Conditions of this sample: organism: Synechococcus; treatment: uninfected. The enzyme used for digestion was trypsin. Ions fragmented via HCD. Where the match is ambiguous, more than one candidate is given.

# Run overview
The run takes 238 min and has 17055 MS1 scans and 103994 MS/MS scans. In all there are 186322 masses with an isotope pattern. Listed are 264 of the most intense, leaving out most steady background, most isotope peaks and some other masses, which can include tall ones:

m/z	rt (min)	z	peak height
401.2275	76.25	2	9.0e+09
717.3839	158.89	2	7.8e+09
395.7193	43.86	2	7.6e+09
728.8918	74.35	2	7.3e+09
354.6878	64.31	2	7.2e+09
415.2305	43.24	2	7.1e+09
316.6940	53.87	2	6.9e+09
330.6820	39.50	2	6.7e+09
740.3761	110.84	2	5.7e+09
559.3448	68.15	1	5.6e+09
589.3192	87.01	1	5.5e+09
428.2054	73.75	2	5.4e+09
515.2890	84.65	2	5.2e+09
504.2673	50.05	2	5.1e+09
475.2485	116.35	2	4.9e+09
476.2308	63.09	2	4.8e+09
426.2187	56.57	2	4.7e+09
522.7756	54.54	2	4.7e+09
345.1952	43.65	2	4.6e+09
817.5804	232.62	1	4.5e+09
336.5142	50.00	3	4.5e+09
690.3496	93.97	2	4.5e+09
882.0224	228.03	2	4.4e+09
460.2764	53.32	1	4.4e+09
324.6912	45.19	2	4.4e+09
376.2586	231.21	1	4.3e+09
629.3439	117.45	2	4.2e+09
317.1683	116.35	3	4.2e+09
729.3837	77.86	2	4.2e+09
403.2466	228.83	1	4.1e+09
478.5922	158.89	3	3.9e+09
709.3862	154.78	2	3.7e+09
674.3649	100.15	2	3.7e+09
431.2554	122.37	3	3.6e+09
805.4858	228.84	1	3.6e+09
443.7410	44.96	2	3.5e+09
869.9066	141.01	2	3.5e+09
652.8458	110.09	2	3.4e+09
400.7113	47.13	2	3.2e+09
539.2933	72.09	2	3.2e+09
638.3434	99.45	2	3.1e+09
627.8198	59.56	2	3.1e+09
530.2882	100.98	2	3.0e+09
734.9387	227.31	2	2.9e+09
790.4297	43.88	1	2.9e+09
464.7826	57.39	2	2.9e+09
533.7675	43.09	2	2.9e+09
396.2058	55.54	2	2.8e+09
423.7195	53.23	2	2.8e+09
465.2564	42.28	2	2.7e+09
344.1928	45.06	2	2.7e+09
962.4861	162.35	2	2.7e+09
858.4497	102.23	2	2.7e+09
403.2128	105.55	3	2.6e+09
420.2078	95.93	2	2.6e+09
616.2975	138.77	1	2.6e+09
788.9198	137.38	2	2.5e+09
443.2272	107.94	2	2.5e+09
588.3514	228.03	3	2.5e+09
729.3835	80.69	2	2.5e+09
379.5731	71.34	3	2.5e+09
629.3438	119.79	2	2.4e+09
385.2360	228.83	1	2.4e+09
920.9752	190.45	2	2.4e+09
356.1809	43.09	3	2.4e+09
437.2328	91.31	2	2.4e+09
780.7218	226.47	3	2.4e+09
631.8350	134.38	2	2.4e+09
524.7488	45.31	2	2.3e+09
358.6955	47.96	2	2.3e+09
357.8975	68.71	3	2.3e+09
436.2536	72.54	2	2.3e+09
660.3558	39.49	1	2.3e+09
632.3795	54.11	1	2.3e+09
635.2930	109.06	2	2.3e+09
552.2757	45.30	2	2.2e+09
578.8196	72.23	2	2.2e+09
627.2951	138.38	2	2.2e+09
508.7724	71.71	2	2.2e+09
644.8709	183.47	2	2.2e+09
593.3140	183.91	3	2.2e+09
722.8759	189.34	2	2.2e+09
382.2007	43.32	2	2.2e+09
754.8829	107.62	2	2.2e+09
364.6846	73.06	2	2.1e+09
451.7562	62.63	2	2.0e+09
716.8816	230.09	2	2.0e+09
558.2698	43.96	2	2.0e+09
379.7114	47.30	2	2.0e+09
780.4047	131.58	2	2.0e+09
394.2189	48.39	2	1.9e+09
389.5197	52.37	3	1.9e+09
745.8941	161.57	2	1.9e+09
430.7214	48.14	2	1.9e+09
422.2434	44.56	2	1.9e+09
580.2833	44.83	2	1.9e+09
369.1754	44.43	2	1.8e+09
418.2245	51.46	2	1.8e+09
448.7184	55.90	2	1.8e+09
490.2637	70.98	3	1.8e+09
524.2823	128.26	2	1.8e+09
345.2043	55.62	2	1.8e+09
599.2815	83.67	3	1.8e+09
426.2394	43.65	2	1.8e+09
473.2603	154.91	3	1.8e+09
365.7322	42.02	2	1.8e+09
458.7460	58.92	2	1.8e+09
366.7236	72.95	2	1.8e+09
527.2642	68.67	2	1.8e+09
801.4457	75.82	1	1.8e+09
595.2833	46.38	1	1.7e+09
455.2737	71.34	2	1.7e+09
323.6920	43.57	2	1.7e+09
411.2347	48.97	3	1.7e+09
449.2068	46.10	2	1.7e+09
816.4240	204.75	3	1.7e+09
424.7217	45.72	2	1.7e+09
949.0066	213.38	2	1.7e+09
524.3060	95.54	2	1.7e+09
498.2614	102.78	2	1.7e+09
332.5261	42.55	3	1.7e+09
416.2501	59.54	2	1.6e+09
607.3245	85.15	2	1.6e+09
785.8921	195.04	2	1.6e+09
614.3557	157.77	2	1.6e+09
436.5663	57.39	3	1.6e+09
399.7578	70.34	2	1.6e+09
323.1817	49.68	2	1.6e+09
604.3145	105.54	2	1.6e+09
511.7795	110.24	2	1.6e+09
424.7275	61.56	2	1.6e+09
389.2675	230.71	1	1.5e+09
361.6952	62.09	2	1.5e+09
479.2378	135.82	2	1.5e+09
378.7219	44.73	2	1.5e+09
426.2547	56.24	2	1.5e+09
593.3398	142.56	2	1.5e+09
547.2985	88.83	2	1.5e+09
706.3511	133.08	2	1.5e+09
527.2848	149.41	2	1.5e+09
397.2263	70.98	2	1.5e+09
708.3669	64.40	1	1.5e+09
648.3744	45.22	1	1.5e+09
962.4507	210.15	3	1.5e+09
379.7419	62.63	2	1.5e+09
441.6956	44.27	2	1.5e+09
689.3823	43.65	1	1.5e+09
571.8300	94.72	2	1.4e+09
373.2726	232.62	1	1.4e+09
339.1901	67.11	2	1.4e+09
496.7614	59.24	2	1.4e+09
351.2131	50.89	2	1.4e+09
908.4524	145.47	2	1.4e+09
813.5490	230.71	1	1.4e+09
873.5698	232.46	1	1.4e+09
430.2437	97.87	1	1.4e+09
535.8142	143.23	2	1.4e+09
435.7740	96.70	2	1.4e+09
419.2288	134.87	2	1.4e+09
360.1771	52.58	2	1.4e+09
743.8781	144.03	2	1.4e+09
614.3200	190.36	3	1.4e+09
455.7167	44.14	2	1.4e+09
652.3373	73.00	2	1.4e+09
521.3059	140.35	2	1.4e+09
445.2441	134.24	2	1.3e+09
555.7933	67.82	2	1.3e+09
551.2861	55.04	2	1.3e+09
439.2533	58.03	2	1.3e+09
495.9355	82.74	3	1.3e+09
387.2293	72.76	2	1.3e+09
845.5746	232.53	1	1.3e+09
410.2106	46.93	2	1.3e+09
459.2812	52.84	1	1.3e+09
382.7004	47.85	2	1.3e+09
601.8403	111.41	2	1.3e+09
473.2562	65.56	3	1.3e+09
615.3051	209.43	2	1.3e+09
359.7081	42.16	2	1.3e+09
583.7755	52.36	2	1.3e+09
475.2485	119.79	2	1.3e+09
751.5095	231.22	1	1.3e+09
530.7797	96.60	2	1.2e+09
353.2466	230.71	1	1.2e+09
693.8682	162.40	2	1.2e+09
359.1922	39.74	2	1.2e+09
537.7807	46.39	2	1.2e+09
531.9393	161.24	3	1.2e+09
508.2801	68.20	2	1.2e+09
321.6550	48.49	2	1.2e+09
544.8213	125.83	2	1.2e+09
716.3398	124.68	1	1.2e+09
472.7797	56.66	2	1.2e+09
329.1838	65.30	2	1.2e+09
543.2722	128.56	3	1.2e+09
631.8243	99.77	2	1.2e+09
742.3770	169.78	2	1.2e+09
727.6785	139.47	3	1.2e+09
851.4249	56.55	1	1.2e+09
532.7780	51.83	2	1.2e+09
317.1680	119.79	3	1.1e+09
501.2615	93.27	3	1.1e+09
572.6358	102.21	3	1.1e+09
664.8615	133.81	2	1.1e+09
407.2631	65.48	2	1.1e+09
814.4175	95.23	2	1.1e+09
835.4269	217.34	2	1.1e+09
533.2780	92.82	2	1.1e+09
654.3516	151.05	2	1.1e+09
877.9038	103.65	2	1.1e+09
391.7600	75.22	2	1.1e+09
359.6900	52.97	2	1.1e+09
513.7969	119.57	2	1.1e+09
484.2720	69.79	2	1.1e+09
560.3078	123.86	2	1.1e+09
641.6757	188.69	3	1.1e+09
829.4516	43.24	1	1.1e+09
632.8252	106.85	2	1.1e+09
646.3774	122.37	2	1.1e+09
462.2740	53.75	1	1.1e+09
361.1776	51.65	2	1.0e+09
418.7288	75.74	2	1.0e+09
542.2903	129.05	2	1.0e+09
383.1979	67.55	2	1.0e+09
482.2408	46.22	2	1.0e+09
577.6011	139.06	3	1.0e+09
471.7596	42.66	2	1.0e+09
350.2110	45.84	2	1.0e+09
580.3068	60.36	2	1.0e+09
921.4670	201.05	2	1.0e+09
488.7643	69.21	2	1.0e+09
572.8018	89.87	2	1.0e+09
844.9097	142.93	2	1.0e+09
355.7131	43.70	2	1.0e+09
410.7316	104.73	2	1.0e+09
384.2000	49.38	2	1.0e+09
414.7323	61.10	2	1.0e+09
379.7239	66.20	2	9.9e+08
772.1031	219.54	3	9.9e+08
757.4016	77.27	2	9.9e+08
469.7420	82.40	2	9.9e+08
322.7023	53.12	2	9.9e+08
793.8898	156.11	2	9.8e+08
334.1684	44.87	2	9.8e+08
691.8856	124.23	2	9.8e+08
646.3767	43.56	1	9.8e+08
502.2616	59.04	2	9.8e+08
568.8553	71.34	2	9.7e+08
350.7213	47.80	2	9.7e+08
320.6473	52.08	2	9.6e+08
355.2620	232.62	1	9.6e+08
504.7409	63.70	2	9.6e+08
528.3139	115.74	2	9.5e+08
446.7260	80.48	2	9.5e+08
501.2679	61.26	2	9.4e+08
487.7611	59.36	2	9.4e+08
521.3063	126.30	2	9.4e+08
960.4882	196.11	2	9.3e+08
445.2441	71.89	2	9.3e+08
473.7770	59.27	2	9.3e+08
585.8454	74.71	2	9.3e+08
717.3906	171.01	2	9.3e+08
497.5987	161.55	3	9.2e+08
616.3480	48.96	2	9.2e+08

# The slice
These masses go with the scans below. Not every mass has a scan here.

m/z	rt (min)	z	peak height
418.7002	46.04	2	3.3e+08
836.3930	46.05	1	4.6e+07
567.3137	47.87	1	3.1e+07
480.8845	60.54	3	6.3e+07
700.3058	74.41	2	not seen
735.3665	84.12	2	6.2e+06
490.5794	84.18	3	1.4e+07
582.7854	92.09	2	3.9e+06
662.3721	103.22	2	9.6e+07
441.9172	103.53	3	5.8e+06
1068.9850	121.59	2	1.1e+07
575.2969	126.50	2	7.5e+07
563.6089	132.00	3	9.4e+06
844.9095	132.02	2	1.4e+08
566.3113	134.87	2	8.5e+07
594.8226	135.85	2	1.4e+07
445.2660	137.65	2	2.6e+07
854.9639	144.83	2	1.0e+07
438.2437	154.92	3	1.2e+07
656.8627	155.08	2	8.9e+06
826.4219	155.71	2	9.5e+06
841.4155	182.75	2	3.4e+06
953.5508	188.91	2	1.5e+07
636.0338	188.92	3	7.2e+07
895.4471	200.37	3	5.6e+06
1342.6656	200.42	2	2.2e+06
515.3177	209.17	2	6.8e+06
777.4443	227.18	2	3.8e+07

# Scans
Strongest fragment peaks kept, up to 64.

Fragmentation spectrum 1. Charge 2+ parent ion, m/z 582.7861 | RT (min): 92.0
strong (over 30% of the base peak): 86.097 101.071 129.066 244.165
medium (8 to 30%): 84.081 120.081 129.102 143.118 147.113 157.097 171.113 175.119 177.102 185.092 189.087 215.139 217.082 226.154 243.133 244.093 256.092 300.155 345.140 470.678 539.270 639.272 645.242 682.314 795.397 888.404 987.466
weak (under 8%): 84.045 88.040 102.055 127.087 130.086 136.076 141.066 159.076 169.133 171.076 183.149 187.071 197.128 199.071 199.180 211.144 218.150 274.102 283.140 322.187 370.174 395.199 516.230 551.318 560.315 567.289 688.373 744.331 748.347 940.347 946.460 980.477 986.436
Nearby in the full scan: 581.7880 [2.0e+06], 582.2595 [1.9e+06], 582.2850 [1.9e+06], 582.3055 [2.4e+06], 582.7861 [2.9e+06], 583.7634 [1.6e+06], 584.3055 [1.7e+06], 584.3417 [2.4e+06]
Peak labels: 175.119 is y1, 322.187 is y2, 567.289 is y5, 682.314 is y6, 795.397 is y7, 980.477 is y9, 539.270 is y10(2+), 185.092 is b2, 370.174 is b4, 157.097 is a2, 84.045 is Imm-Q-NH3, 86.097 is Imm-L/I, 88.040 is Imm-D, 101.071 is Imm-Q, 120.081 is Imm-F
Leading candidate: SPGQLDSASFR
Reliability: probable, 90%

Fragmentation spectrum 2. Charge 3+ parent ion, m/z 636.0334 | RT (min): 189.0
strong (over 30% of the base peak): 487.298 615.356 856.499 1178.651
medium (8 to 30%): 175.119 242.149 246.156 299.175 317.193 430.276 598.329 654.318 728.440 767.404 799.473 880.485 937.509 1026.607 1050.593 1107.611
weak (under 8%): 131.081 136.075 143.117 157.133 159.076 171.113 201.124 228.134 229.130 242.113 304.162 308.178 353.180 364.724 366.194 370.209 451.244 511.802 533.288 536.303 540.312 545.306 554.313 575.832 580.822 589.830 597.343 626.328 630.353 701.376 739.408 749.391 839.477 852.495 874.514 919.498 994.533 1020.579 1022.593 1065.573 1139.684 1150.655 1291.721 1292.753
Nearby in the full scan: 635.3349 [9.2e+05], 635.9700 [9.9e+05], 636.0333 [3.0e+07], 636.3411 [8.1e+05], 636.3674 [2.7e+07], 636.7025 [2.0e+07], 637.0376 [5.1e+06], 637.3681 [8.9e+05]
Peak labels: 175.119 is y1, 246.156 is y2, 317.193 is y3, 430.276 is y4, 487.298 is y5, 615.356 is y6, 308.178 is y6(2+), 728.440 is y7, 364.724 is y7(2+), 799.473 is y8, 856.499 is y9, 1026.607 is y11, 1139.684 is y12, 874.514 is y18(2+), 159.076 is b2, 654.318 is b7, 767.404 is b8, 880.485 is b9, 937.509 is b10, 1050.593 is b11, 1107.611 is b12, 554.313 is b12(2+), 1178.651 is b13, 589.830 is b13(2+), 1291.721 is b14, 229.130 is y2-NH3, 598.329 is y6-NH3, 839.477 is y9-NH3, 242.113 is b3-H2O, 749.391 is b8-H2O, 919.498 is b10-H2O, 545.306 is b12-H2O(2+), 580.822 is b13-H2O(2+), 131.081 is a2, 626.328 is a7, 739.408 is a8, 852.495 is a9, 1022.593 is a11, 1150.655 is a13, 630.353 is parent-NH3(3+), 143.117 is internal LG-CO, 171.113 is internal LG, 201.124 is internal SL, 228.134 is internal GIG, 242.149 is internal IQ, 370.209 is internal GAIQ
Leading candidate: GTTSLGHIIGIGAIQGLAAR
Reliability: secure, 99%

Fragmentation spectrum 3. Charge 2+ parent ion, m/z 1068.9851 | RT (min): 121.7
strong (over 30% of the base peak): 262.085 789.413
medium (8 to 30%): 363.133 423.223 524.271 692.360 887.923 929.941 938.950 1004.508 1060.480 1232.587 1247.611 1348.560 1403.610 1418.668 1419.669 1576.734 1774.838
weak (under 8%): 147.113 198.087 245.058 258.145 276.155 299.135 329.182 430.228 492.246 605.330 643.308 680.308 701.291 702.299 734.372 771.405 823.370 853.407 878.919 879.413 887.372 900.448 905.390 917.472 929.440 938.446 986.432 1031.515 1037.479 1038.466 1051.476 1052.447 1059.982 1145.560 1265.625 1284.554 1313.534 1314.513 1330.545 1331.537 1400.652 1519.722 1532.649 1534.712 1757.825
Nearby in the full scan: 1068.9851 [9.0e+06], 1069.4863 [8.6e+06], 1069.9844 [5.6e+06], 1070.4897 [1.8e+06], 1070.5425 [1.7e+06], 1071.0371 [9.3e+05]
Peak labels: 147.113 is y1, 1038.466 is y10, 1403.610 is y13, 1532.649 is y14, 823.370 is y15(2+), 258.145 is b3, 329.182 is b4, 492.246 is b5, 605.330 is b6, 734.372 is b7, 1400.652 is b13, 1059.982 is parent-H2O(2+), 1060.480 is parent-NH3(2+)
Leading candidate: SAVAYLEPHMETAEGESTSK
Reliability: probable, 90%

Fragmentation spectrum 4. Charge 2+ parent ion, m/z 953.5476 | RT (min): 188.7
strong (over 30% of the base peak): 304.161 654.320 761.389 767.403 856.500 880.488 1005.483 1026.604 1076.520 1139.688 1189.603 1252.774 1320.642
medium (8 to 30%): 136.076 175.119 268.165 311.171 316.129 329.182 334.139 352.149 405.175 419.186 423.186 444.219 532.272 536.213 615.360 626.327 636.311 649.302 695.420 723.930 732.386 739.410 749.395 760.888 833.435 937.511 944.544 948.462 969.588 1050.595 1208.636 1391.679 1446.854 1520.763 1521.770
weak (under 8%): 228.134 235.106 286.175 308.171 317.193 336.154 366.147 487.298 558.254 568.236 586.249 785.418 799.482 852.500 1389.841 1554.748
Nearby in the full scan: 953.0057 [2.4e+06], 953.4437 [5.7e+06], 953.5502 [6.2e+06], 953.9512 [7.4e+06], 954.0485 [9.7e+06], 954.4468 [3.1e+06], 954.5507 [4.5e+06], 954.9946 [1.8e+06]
Same neutral mass as scan 2, in a different charge state and at about the same time. Recurring here: scan 2's y1, y3, y5, y6, y8, y9, y11 and y12.
Peak labels: 175.119 is y1, 317.193 is y3, 487.298 is y5, 615.360 is y6, 799.482 is y8, 856.500 is y9, 969.588 is y10, 1026.604 is y11, 1139.688 is y12, 1252.774 is y13, 1389.841 is y14, 695.420 is y14(2+), 1446.854 is y15, 723.930 is y15(2+), 654.320 is b7, 767.403 is b8, 880.488 is b9, 937.511 is b10, 1050.595 is b11, 636.311 is b7-H2O, 749.395 is b8-H2O, 626.327 is a7, 739.410 is a8, 852.500 is a9, 944.544 is parent-H2O(2+), 228.134 is internal GIG, 308.171 is internal LGH
Leading candidate: GTTSLGHIIGIGAIQGLAAR
Reliability: secure, 99%

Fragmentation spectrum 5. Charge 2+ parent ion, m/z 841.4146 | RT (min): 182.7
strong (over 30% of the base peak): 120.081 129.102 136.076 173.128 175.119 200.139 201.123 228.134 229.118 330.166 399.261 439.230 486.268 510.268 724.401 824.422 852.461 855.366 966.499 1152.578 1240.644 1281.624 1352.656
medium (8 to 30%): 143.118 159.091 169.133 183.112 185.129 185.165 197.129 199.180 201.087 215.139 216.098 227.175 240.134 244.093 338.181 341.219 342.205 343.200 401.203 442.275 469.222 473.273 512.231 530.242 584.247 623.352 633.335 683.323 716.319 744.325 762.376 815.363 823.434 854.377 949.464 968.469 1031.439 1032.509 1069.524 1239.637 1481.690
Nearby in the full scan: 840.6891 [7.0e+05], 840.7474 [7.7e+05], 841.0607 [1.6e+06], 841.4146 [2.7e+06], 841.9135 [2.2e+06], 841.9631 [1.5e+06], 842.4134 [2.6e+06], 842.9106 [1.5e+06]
Peak labels: 175.119 is y1, 338.181 is y2, 439.230 is y3, 510.268 is y4, 623.352 is y5, 724.401 is y6, 852.461 is y7, 966.499 is y8, 1152.578 is y9, 1281.624 is y10, 1352.656 is y11, 1481.690 is y12, 201.123 is b2, 330.166 is b3, 401.203 is b4, 530.242 is b5, 716.319 is b6, 949.464 is y8-NH3, 183.112 is b2-H2O, 512.231 is b5-H2O, 173.128 is a2, 185.129 is internal LA, 197.129 is internal TL-H2O, 201.087 is internal EA, 215.139 is internal TL, 343.200 is internal QTL, 136.076 is Imm-Y, 159.091 is Imm-W
Leading candidate: SLEAEWNQTLATYR
Reliability: secure, 99%

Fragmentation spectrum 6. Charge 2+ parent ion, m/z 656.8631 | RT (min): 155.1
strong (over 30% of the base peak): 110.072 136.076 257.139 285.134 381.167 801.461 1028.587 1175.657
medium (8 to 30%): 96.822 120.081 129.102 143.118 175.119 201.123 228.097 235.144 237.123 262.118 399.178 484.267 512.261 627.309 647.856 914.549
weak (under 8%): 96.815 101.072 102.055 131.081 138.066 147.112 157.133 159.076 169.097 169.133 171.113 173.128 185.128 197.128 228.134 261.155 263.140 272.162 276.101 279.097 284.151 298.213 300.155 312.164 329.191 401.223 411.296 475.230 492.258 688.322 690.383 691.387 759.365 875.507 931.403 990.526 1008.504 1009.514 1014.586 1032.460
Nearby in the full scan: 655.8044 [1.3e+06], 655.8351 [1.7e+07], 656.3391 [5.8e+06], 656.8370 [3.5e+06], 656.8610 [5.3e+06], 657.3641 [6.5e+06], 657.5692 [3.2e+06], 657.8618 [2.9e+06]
Peak labels: 175.119 is y1, 329.191 is y3, 492.258 is y4, 801.461 is y7, 914.549 is y8, 1028.587 is y9, 1175.657 is y10, 285.134 is b2, 399.178 is b3, 512.261 is b4, 312.164 is y3-NH3, 475.230 is y4-NH3, 381.167 is b3-H2O, 257.139 is a2, 484.267 is a4, 647.856 is parent-H2O(2+), 169.133 is internal PV-CO, 197.128 is internal PV, 228.134 is internal NI, 262.118 is internal FN, 110.072 is Imm-H, 120.081 is Imm-F, 136.076 is Imm-Y
Leading candidate: HFNIPVIYGPR
Reliability: secure, 99%

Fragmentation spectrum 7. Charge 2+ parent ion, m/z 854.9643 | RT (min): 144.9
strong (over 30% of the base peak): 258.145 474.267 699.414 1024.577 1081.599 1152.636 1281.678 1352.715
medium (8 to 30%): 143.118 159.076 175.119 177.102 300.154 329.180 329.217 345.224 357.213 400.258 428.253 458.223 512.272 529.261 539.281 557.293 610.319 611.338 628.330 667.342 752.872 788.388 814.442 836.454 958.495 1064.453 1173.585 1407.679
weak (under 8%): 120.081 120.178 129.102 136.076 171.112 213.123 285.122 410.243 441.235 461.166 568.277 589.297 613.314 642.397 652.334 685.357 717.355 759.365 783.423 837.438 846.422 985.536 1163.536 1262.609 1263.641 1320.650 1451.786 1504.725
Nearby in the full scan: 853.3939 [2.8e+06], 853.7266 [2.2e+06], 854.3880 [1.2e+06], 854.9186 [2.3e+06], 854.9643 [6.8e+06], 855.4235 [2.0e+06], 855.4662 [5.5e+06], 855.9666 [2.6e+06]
Peak labels: 175.119 is y1, 345.224 is y3, 642.397 is y6, 699.414 is y7, 814.442 is y8, 1024.577 is y10, 1081.599 is y11, 1152.636 is y12, 1281.678 is y13, 1352.715 is y14, 1451.786 is y15, 159.076 is b2, 258.145 is b3, 357.213 is b4, 428.253 is b5, 557.293 is b6, 628.330 is b7, 685.357 is b8, 410.243 is b5-H2O, 539.281 is b6-H2O, 610.319 is b7-H2O, 667.342 is b8-H2O, 329.217 is a4, 400.258 is a5, 143.118 is internal VA-CO, 171.112 is internal VA, 300.154 is internal VAE
Leading candidate: TGVVAEAGPLDGPTVGLR
Reliability: secure, 99%

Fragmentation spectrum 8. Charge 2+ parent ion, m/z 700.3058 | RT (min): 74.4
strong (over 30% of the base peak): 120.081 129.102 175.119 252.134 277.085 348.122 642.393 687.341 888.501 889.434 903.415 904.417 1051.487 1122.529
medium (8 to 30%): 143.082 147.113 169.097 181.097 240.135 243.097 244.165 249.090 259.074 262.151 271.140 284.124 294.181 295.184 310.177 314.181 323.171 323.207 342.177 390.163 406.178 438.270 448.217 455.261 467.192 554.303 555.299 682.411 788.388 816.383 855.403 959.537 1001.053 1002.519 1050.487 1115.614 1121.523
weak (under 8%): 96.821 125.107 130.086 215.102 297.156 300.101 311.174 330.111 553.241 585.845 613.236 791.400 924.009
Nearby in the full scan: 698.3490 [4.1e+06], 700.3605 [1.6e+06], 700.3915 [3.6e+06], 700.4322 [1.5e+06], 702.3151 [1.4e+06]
Peak labels: 175.119 is y1, 262.151 is y2, 448.217 is y4, 687.341 is y7, 816.383 is y8, 903.415 is y9, 1050.487 is y10, 1121.523 is y11, 277.085 is b2, 348.122 is b3, 259.074 is b2-H2O, 284.124 is b3-CH4SO, 330.111 is b3-H2O, 249.090 is a2, 240.135 is internal PAA, 297.156 is internal PAAG, 120.081 is Imm-F, 904.417 is y9 13C, 1051.487 is y10 13C, 1122.529 is y11 13C
Leading candidate: M(ox)EAFSEPAAGESR at M+2
Reliability: secure, 99%

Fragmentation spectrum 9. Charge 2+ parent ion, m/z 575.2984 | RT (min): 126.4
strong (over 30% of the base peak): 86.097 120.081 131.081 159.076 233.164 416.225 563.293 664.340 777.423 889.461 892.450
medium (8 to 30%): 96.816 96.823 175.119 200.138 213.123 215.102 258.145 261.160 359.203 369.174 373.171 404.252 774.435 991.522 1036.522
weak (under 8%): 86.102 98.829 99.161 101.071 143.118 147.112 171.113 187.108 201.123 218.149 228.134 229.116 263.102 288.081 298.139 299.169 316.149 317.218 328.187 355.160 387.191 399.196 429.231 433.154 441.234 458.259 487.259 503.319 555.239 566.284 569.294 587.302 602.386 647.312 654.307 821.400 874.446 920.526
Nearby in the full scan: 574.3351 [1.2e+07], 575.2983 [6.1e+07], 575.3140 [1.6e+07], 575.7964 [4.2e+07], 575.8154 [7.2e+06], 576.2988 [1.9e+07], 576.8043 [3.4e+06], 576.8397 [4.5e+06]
Peak labels: 175.119 is y1, 359.203 is y3, 416.225 is y4, 563.293 is y5, 664.340 is y6, 777.423 is y7, 892.450 is y8, 991.522 is y9, 159.076 is b2, 258.145 is b3, 373.171 is b4, 587.302 is b6, 399.196 is y4-NH3, 647.312 is y6-NH3, 874.446 is y8-H2O, 487.259 is y9-H2O(2+), 355.160 is b4-H2O, 569.294 is b6-H2O, 131.081 is a2, 143.118 is internal AV-CO, 171.113 is internal AV, 187.108 is internal VD-CO, 201.123 is internal DL-CO, 215.102 is internal VD, 229.116 is internal DL, 328.187 is internal VDL, 429.231 is internal VDLT, 86.097 is Imm-L/I, 120.081 is Imm-F
Leading candidate: SAVDLTFGPSR
Reliability: secure, 99%

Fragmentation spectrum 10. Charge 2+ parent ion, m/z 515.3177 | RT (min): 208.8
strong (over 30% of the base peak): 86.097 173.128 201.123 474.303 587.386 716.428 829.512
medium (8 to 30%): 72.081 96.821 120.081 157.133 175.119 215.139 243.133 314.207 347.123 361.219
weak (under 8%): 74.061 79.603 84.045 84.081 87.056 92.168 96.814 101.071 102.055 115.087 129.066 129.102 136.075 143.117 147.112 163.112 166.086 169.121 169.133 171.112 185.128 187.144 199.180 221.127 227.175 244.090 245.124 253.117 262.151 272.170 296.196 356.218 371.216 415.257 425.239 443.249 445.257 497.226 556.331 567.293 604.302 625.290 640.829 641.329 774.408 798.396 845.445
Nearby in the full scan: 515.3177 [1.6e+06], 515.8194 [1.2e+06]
Peak labels: 175.119 is y1, 262.151 is y2, 361.219 is y3, 474.303 is y4, 587.386 is y5, 716.428 is y6, 829.512 is y7, 415.257 is y7(2+), 201.123 is b2, 314.207 is b3, 443.249 is b4, 556.331 is b5, 245.124 is y2-NH3, 296.196 is b3-H2O, 425.239 is b4-H2O, 173.128 is a2, 199.180 is internal LL-CO, 215.139 is internal LE-CO, 227.175 is internal LL, 243.133 is internal LE, 356.218 is internal LLE, 72.081 is Imm-V, 84.045 is Imm-E-H2O, 86.097 is Imm-L/I, 102.055 is Imm-E
Leading candidate: SLLELLVSR
Reliability: secure, 99%

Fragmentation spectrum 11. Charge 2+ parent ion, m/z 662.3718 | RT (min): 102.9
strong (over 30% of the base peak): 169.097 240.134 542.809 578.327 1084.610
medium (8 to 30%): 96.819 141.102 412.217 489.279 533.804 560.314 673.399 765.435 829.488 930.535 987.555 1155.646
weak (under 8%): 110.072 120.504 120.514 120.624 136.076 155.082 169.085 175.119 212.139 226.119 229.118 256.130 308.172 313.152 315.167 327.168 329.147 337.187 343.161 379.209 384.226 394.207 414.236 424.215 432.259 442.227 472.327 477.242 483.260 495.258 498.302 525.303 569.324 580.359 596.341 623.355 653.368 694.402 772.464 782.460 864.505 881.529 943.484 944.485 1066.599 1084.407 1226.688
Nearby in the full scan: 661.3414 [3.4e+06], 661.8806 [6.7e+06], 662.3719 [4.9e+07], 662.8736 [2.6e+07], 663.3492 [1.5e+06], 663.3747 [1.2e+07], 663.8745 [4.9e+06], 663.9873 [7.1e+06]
Peak labels: 175.119 is y1, 432.259 is y4, 489.279 is y5, 560.314 is y6, 673.399 is y7, 772.464 is y8, 829.488 is y9, 930.535 is y10, 987.555 is y11, 1084.610 is y12, 542.809 is y12(2+), 1155.646 is y13, 578.327 is y13(2+), 1226.688 is y14, 169.097 is b2, 240.134 is b3, 337.187 is b4, 394.207 is b5, 495.258 is b6, 1066.599 is y12-H2O, 533.804 is y12-H2O(2+), 569.324 is y13-H2O(2+), 477.242 is b6-H2O, 141.102 is a2, 212.139 is a3, 653.368 is parent-H2O(2+), 155.082 is internal PG, 226.119 is internal APG, 256.130 is internal PGT, 313.152 is internal PGTG, 315.167 is internal GTGV, 327.168 is internal APGT, 412.217 is internal PGTGV, 525.303 is internal PGTGVI
Leading candidate: PAAPGTGVIAGGSIR
Reliability: secure, 99%

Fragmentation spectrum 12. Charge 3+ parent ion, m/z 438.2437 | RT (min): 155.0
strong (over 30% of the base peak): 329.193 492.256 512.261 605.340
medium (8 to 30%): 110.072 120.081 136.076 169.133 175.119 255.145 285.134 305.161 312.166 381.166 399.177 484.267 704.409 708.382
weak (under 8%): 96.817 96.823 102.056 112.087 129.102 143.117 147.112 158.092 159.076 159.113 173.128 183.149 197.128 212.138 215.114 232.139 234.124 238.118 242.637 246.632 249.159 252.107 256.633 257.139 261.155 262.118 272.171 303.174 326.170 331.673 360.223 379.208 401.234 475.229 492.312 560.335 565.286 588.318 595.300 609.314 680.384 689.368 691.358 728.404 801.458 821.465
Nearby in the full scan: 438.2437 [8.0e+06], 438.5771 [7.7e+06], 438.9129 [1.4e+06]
The same neutral mass as scan 6, at another charge and at about the same time. Shared peaks include that scan's b2, b3, b4, y1, y3, y4 and y7.
Peak labels: 175.119 is y1, 272.171 is y2, 329.193 is y3, 492.256 is y4, 246.632 is y4(2+), 605.340 is y5, 303.174 is y5(2+), 704.409 is y6, 801.458 is y7, 401.234 is y7(2+), 285.134 is b2, 399.177 is b3, 512.261 is b4, 256.633 is b4(2+), 609.314 is b5, 305.161 is b5(2+), 708.382 is b6, 821.465 is b7, 158.092 is y1-NH3, 255.145 is y2-NH3, 312.166 is y3-NH3, 475.229 is y4-NH3, 238.118 is y4-NH3(2+), 588.318 is y5-NH3, 381.166 is b3-H2O, 691.358 is b6-NH3, 257.139 is a2, 484.267 is a4, 680.384 is a6, 169.133 is internal PV-CO, 197.128 is internal PV, 234.124 is internal FN-CO, 262.118 is internal FN, 110.072 is Imm-H, 112.087 is Imm-R-NH3, 120.081 is Imm-F, 136.076 is Imm-Y
Leading candidate: HFNIPVIYGPR
Reliability: secure, 99%

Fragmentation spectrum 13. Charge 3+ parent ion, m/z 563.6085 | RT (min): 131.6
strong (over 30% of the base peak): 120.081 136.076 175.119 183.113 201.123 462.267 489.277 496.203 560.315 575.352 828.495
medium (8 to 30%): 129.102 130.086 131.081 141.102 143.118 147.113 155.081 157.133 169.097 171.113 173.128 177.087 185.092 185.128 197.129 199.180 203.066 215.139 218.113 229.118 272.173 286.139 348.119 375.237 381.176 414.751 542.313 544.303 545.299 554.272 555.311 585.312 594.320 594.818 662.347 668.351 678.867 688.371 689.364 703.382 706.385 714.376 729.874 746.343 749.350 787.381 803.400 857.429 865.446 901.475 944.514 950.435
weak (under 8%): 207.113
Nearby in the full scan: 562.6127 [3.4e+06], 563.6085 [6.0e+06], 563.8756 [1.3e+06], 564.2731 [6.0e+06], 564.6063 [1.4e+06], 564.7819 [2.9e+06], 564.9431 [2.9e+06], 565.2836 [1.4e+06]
Peak labels: 175.119 is y1, 375.237 is y3, 462.267 is y4, 575.352 is y5, 828.495 is y8, 414.751 is y8(2+), 585.312 is y11(2+), 662.347 is y13(2+), 203.066 is b2, 348.119 is b3-H2O, 381.176 is internal PGPE, 496.203 is internal PGPED, 136.076 is Imm-Y
Leading candidate: DSYPGPEDPGVISVTR
Reliability: secure, 99%
Probably mixed in: LAGELM(ox)DAANEAGSAVR [z=3] - 185.128 is b2, 489.277 is y5, 560.315 is y6, 746.343 is b7, 803.400 is y8

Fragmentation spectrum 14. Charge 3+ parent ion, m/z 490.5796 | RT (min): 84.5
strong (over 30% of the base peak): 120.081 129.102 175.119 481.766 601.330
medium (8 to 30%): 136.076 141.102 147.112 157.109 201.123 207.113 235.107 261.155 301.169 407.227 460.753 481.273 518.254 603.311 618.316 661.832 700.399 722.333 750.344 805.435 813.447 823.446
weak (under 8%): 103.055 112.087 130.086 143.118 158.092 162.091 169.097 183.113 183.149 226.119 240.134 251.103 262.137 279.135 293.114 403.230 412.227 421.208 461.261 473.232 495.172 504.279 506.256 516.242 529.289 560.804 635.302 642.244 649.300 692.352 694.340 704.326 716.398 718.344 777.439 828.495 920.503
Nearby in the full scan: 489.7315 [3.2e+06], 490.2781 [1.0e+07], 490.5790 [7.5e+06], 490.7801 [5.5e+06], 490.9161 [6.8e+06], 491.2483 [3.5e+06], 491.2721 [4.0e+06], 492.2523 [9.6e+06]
Peak labels: 147.112 is y1, 261.155 is y2, 504.279 is y5, 601.330 is y6, 301.169 is y6(2+), 700.399 is y7, 828.495 is y8, 560.804 is y10(2+), 618.316 is y11(2+), 661.832 is y12(2+), 235.107 is b2, 642.244 is b5, 129.102 is y1-H2O, 130.086 is y1-NH3, 207.113 is a2, 293.114 is internal YE, 421.208 is internal YEK, 495.172 is internal SDYE, 120.081 is Imm-F, 136.076 is Imm-Y
Leading candidate: FSDYEKVPGSVNK
Reliability: secure, 99%

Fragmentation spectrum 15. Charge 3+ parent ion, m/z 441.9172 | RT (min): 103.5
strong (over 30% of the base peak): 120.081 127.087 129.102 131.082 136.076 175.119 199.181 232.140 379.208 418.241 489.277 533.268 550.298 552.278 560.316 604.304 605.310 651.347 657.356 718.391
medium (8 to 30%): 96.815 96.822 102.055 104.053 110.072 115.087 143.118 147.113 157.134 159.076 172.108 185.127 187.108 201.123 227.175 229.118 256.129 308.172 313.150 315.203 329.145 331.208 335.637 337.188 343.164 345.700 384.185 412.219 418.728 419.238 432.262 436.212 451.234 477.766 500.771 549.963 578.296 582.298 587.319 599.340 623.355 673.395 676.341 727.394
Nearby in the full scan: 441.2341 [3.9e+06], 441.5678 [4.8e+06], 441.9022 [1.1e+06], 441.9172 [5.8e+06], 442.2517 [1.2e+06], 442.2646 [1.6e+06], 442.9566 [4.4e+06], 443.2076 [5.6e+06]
Same neutral mass as scan 11, at another charge. The peaks in common include that scan's b4, y1, y4, y5, y6 and y7.
Peak labels: 175.119 is y1, 432.262 is y4, 489.277 is y5, 560.316 is y6, 673.395 is y7, 337.188 is b4, 552.278 is b7, 651.347 is b8, 623.355 is a8, 256.129 is internal PGT, 313.150 is internal PGTG, 412.219 is internal PGTGV
Leading candidate: PAAPGTGVIAGGSIR
Reliability: secure, 99%

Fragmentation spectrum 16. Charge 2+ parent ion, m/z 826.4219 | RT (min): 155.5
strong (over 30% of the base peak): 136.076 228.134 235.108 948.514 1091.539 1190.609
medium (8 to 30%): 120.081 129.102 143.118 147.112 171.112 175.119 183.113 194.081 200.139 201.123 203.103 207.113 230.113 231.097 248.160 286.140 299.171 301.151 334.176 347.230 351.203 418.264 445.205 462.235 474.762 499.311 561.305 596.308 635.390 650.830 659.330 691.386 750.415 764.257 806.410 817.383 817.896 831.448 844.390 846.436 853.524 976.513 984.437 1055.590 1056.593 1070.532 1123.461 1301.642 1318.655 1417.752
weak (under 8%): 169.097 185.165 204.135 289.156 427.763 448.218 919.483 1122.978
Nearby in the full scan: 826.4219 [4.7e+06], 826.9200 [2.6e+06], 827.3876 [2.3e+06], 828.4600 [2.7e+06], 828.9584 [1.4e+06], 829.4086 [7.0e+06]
Peak labels: 147.112 is y1, 248.160 is y2, 347.230 is y3, 418.264 is y4, 691.386 is y6, 806.410 is y7, 919.483 is y8, 976.513 is y9, 1091.539 is y10, 1190.609 is y11, 1318.655 is y12, 1417.752 is y13, 235.108 is b2, 334.176 is b3, 462.235 is b4, 561.305 is b5, 846.436 is b8, 129.102 is y1-H2O, 1301.642 is y12-NH3, 650.830 is y12-H2O(2+), 445.205 is b4-NH3, 207.113 is a2, 817.896 is parent-NH3(2+), 143.118 is internal AV-CO, 171.112 is internal AV, 183.113 is internal VT-H2O, 200.139 is internal VQ-CO, 201.123 is internal VT, 228.134 is internal VQ, 286.140 is internal N(deam)GL, 299.171 is internal AVQ, 136.076 is Imm-Y
Leading candidate: YAVQVN(deam)GLDC(cam)LAVTK
Reliability: secure, 99%

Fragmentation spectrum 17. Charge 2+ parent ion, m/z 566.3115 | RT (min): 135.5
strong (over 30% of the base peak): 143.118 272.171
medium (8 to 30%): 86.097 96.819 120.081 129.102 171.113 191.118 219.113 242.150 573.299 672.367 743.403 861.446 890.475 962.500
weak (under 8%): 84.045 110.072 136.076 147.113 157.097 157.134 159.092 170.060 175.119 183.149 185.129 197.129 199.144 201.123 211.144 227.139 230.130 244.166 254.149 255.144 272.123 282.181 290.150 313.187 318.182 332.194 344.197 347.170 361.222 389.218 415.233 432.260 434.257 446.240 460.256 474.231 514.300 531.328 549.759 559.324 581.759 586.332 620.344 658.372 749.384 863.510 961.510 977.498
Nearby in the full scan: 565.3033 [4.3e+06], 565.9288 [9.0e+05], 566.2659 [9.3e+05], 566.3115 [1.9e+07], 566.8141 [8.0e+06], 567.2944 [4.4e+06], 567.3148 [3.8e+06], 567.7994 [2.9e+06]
Peak labels: 175.119 is y1, 272.171 is y2, 474.231 is y4, 573.299 is y5, 672.367 is y6, 743.403 is y7, 890.475 is y8, 961.510 is y9, 171.113 is b2, 242.150 is b3, 389.218 is b4, 460.256 is b5, 559.324 is b6, 255.144 is y2-NH3, 143.118 is a2, 361.222 is a4, 432.260 is a5, 531.328 is a6, 157.134 is internal IA-CO, 185.129 is internal IA, 191.118 is internal AF-CO, 199.144 is internal VV, 219.113 is internal AF, 290.150 is internal AFA, 318.182 is internal FAV, 332.194 is internal IAF, 86.097 is Imm-L/I, 120.081 is Imm-F
Leading candidate: GIAFAVVSDPR
Reliability: secure, 99%

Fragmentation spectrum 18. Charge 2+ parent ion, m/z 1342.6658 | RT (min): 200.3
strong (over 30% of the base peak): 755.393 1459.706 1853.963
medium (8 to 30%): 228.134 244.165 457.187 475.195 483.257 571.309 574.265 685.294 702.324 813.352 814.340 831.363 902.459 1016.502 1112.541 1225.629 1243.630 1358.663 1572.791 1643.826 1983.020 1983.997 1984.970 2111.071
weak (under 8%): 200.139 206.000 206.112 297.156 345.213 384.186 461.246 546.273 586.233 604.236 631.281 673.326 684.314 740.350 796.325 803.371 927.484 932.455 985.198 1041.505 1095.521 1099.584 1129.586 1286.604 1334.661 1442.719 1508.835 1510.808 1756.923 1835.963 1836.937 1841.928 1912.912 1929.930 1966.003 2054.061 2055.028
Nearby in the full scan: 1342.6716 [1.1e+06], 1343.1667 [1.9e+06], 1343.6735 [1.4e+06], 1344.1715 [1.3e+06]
Peak labels: 244.165 is y2, 345.213 is y3, 571.309 is y5, 755.393 is y7, 902.459 is y8, 1016.502 is y9, 1129.586 is y10, 1243.630 is y11, 1358.663 is y12, 1459.706 is y13, 1572.791 is y14, 1643.826 is y15, 1756.923 is y16, 1853.963 is y17, 927.484 is y17(2+), 1983.020 is y18, 2054.061 is y19, 2111.071 is y20, 228.134 is b2, 475.195 is b4, 574.265 is b5, 631.281 is b6, 702.324 is b7, 831.363 is b8, 1041.505 is b10, 1112.541 is b11, 1225.629 is b12, 1929.930 is b18, 1835.963 is y17-H2O, 1836.937 is y17-NH3, 297.156 is b3-H2O, 457.187 is b4-H2O, 684.314 is b7-H2O, 685.294 is b7-NH3, 813.352 is b8-H2O, 814.340 is b8-NH3, 1095.521 is b11-NH3, 1912.912 is b18-NH3, 200.139 is a2, 546.273 is a5, 803.371 is a8
Leading candidate: NLSC(cam)VGAEPLAITDNLNFPSPETPK
Reliability: secure, 99%

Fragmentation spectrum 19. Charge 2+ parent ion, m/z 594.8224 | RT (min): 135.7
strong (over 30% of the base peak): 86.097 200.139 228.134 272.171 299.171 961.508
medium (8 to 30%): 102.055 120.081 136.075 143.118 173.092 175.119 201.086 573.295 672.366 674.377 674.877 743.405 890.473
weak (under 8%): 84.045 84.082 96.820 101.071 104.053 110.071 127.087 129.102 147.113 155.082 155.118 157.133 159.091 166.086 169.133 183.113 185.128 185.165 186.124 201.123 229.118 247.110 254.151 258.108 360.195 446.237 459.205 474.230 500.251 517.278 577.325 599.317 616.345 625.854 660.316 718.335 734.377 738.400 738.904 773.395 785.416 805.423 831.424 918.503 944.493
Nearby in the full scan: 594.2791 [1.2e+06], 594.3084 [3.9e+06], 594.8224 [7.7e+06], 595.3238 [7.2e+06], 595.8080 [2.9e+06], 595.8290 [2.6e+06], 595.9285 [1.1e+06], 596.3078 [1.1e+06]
Peak labels: 175.119 is y1, 272.171 is y2, 474.230 is y4, 573.295 is y5, 672.366 is y6, 743.405 is y7, 890.473 is y8, 961.508 is y9, 228.134 is b2, 299.171 is b3, 446.237 is b4, 517.278 is b5, 616.345 is b6, 200.139 is a2, 157.133 is internal IA-CO, 185.128 is internal IA, 86.097 is Imm-L/I, 120.081 is Imm-F
Leading candidate: (cam)-GIAFAVVSDPR
Reliability: uncertain, 50%
Not ruled out: anything else - uncertain, 50%

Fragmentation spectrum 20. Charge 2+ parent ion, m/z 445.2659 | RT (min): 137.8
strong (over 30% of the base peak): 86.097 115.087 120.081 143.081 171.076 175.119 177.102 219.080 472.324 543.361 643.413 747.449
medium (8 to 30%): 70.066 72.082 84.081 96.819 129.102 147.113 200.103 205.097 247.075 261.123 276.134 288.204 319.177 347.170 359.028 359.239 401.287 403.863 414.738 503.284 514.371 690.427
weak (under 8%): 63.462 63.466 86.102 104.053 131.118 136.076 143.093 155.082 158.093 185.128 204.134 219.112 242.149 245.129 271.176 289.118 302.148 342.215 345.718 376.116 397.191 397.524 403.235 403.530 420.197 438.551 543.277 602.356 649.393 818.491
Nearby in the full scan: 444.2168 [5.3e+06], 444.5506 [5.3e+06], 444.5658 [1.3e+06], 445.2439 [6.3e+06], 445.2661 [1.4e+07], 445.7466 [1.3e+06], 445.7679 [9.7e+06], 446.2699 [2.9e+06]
Peak labels: 175.119 is y1, 288.204 is y2, 359.239 is y3, 472.324 is y4, 543.361 is y5, 690.427 is y6, 345.718 is y6(2+), 747.449 is y7, 818.491 is y8, 143.081 is b2, 200.103 is b3, 347.170 is b4, 158.093 is y1-NH3, 271.176 is y2-NH3, 342.215 is y3-NH3, 115.087 is a2, 319.177 is a4, 177.102 is internal GF-CO, 185.128 is internal AL, 205.097 is internal GF, 219.112 is internal FA, 276.134 is internal AGF, 403.235 is internal FALA, 86.097 is Imm-L/I, 120.081 is Imm-F
Leading candidate: AAGFALALR
Reliability: secure, 99%
Probably mixed in: DMEIILR [z=2] - 247.075 is b2, 376.116 is b3, 401.287 is y3, 514.371 is y4, 643.413 is y5

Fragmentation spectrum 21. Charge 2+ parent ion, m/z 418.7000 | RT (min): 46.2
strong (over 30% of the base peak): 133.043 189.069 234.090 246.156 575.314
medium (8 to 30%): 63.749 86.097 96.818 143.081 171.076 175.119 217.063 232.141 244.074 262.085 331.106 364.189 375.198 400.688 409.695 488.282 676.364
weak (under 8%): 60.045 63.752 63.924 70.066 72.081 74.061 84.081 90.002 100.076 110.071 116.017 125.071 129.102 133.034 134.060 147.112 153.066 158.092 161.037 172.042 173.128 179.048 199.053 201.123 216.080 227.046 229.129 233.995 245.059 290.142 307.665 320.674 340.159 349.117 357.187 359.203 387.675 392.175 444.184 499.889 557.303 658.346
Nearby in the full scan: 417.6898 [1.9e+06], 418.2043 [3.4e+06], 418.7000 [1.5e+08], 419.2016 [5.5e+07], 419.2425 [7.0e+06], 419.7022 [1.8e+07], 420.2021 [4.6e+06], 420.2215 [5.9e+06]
Peak labels: 175.119 is y1, 246.156 is y2, 375.198 is y3, 488.282 is y4, 575.314 is y5, 676.364 is y6, 262.085 is b2, 349.117 is b3, 158.092 is y1-NH3, 229.129 is y2-NH3, 357.187 is y3-H2O, 557.303 is y5-H2O, 658.346 is y6-H2O, 244.074 is b2-H2O, 331.106 is b3-H2O, 133.043 is a1, 234.090 is a2, 409.695 is parent-H2O(2+), 173.128 is internal SL-CO, 201.123 is internal SL, 60.045 is Imm-S, 74.061 is Imm-T, 86.097 is Imm-L/I
Leading candidate: C(cam)TSLEAR
Reliability: secure, 99%

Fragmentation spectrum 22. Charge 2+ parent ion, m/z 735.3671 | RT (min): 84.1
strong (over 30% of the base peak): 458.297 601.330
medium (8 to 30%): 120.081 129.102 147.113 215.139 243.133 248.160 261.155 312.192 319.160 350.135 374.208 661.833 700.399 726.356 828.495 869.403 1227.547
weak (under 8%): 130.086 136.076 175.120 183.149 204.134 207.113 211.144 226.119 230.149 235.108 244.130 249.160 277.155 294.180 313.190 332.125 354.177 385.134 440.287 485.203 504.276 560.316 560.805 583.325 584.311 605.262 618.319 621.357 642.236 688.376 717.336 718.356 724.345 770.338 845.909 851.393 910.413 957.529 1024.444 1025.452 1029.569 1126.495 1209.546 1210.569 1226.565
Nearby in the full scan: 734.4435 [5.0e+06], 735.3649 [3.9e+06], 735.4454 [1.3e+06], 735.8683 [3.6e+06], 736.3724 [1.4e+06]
The same neutral mass as scan 14, at another charge and at about the same time. Shared peaks include scan 14's y2, y5, y6, y7, y8, y10(2+), y11(2+) and y12(2+).
Peak labels: 147.113 is y1, 261.155 is y2, 504.276 is y5, 601.330 is y6, 700.399 is y7, 828.495 is y8, 957.529 is y9, 560.805 is y10(2+), 618.319 is y11(2+), 661.833 is y12(2+), 235.108 is b2, 350.135 is b3, 642.236 is b5, 770.338 is b6, 869.403 is b7, 129.102 is y1-H2O, 130.086 is y1-NH3, 244.130 is y2-NH3, 583.325 is y6-H2O, 332.125 is b3-H2O, 851.393 is b7-H2O, 207.113 is a2, 726.356 is parent-H2O(2+), 120.081 is Imm-F, 136.076 is Imm-Y
Leading candidate: FSDYEKVPGSVNK
Reliability: secure, 99%

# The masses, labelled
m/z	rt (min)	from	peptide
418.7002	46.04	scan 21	C(cam)TSLEAR
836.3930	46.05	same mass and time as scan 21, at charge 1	C(cam)TSLEAR
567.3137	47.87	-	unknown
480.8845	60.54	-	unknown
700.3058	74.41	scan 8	M(ox)EAFSEPAAGESR at M+2
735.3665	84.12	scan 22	FSDYEKVPGSVNK
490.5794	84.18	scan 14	FSDYEKVPGSVNK
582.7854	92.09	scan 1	SPGQLDSASFR
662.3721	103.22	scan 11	PAAPGTGVIAGGSIR
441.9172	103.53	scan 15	PAAPGTGVIAGGSIR
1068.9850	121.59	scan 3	SAVAYLEPHMETAEGESTSK
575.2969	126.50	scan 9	SAVDLTFGPSR
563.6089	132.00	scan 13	DSYPGPEDPGVISVTR
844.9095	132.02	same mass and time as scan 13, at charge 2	DSYPGPEDPGVISVTR
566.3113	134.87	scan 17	GIAFAVVSDPR
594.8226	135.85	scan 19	(cam)-GIAFAVVSDPR (only a guess)
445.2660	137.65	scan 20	AAGFALALR
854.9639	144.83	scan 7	TGVVAEAGPLDGPTVGLR
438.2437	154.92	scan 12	HFNIPVIYGPR
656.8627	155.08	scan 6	HFNIPVIYGPR
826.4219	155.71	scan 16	YAVQVN(deam)GLDC(cam)LAVTK
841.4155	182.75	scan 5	SLEAEWNQTLATYR
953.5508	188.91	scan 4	GTTSLGHIIGIGAIQGLAAR
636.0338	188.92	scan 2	GTTSLGHIIGIGAIQGLAAR
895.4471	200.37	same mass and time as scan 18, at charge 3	NLSC(cam)VGAEPLAITDNLNFPSPETPK
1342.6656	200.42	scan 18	NLSC(cam)VGAEPLAITDNLNFPSPETPK
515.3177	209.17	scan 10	SLLELLVSR
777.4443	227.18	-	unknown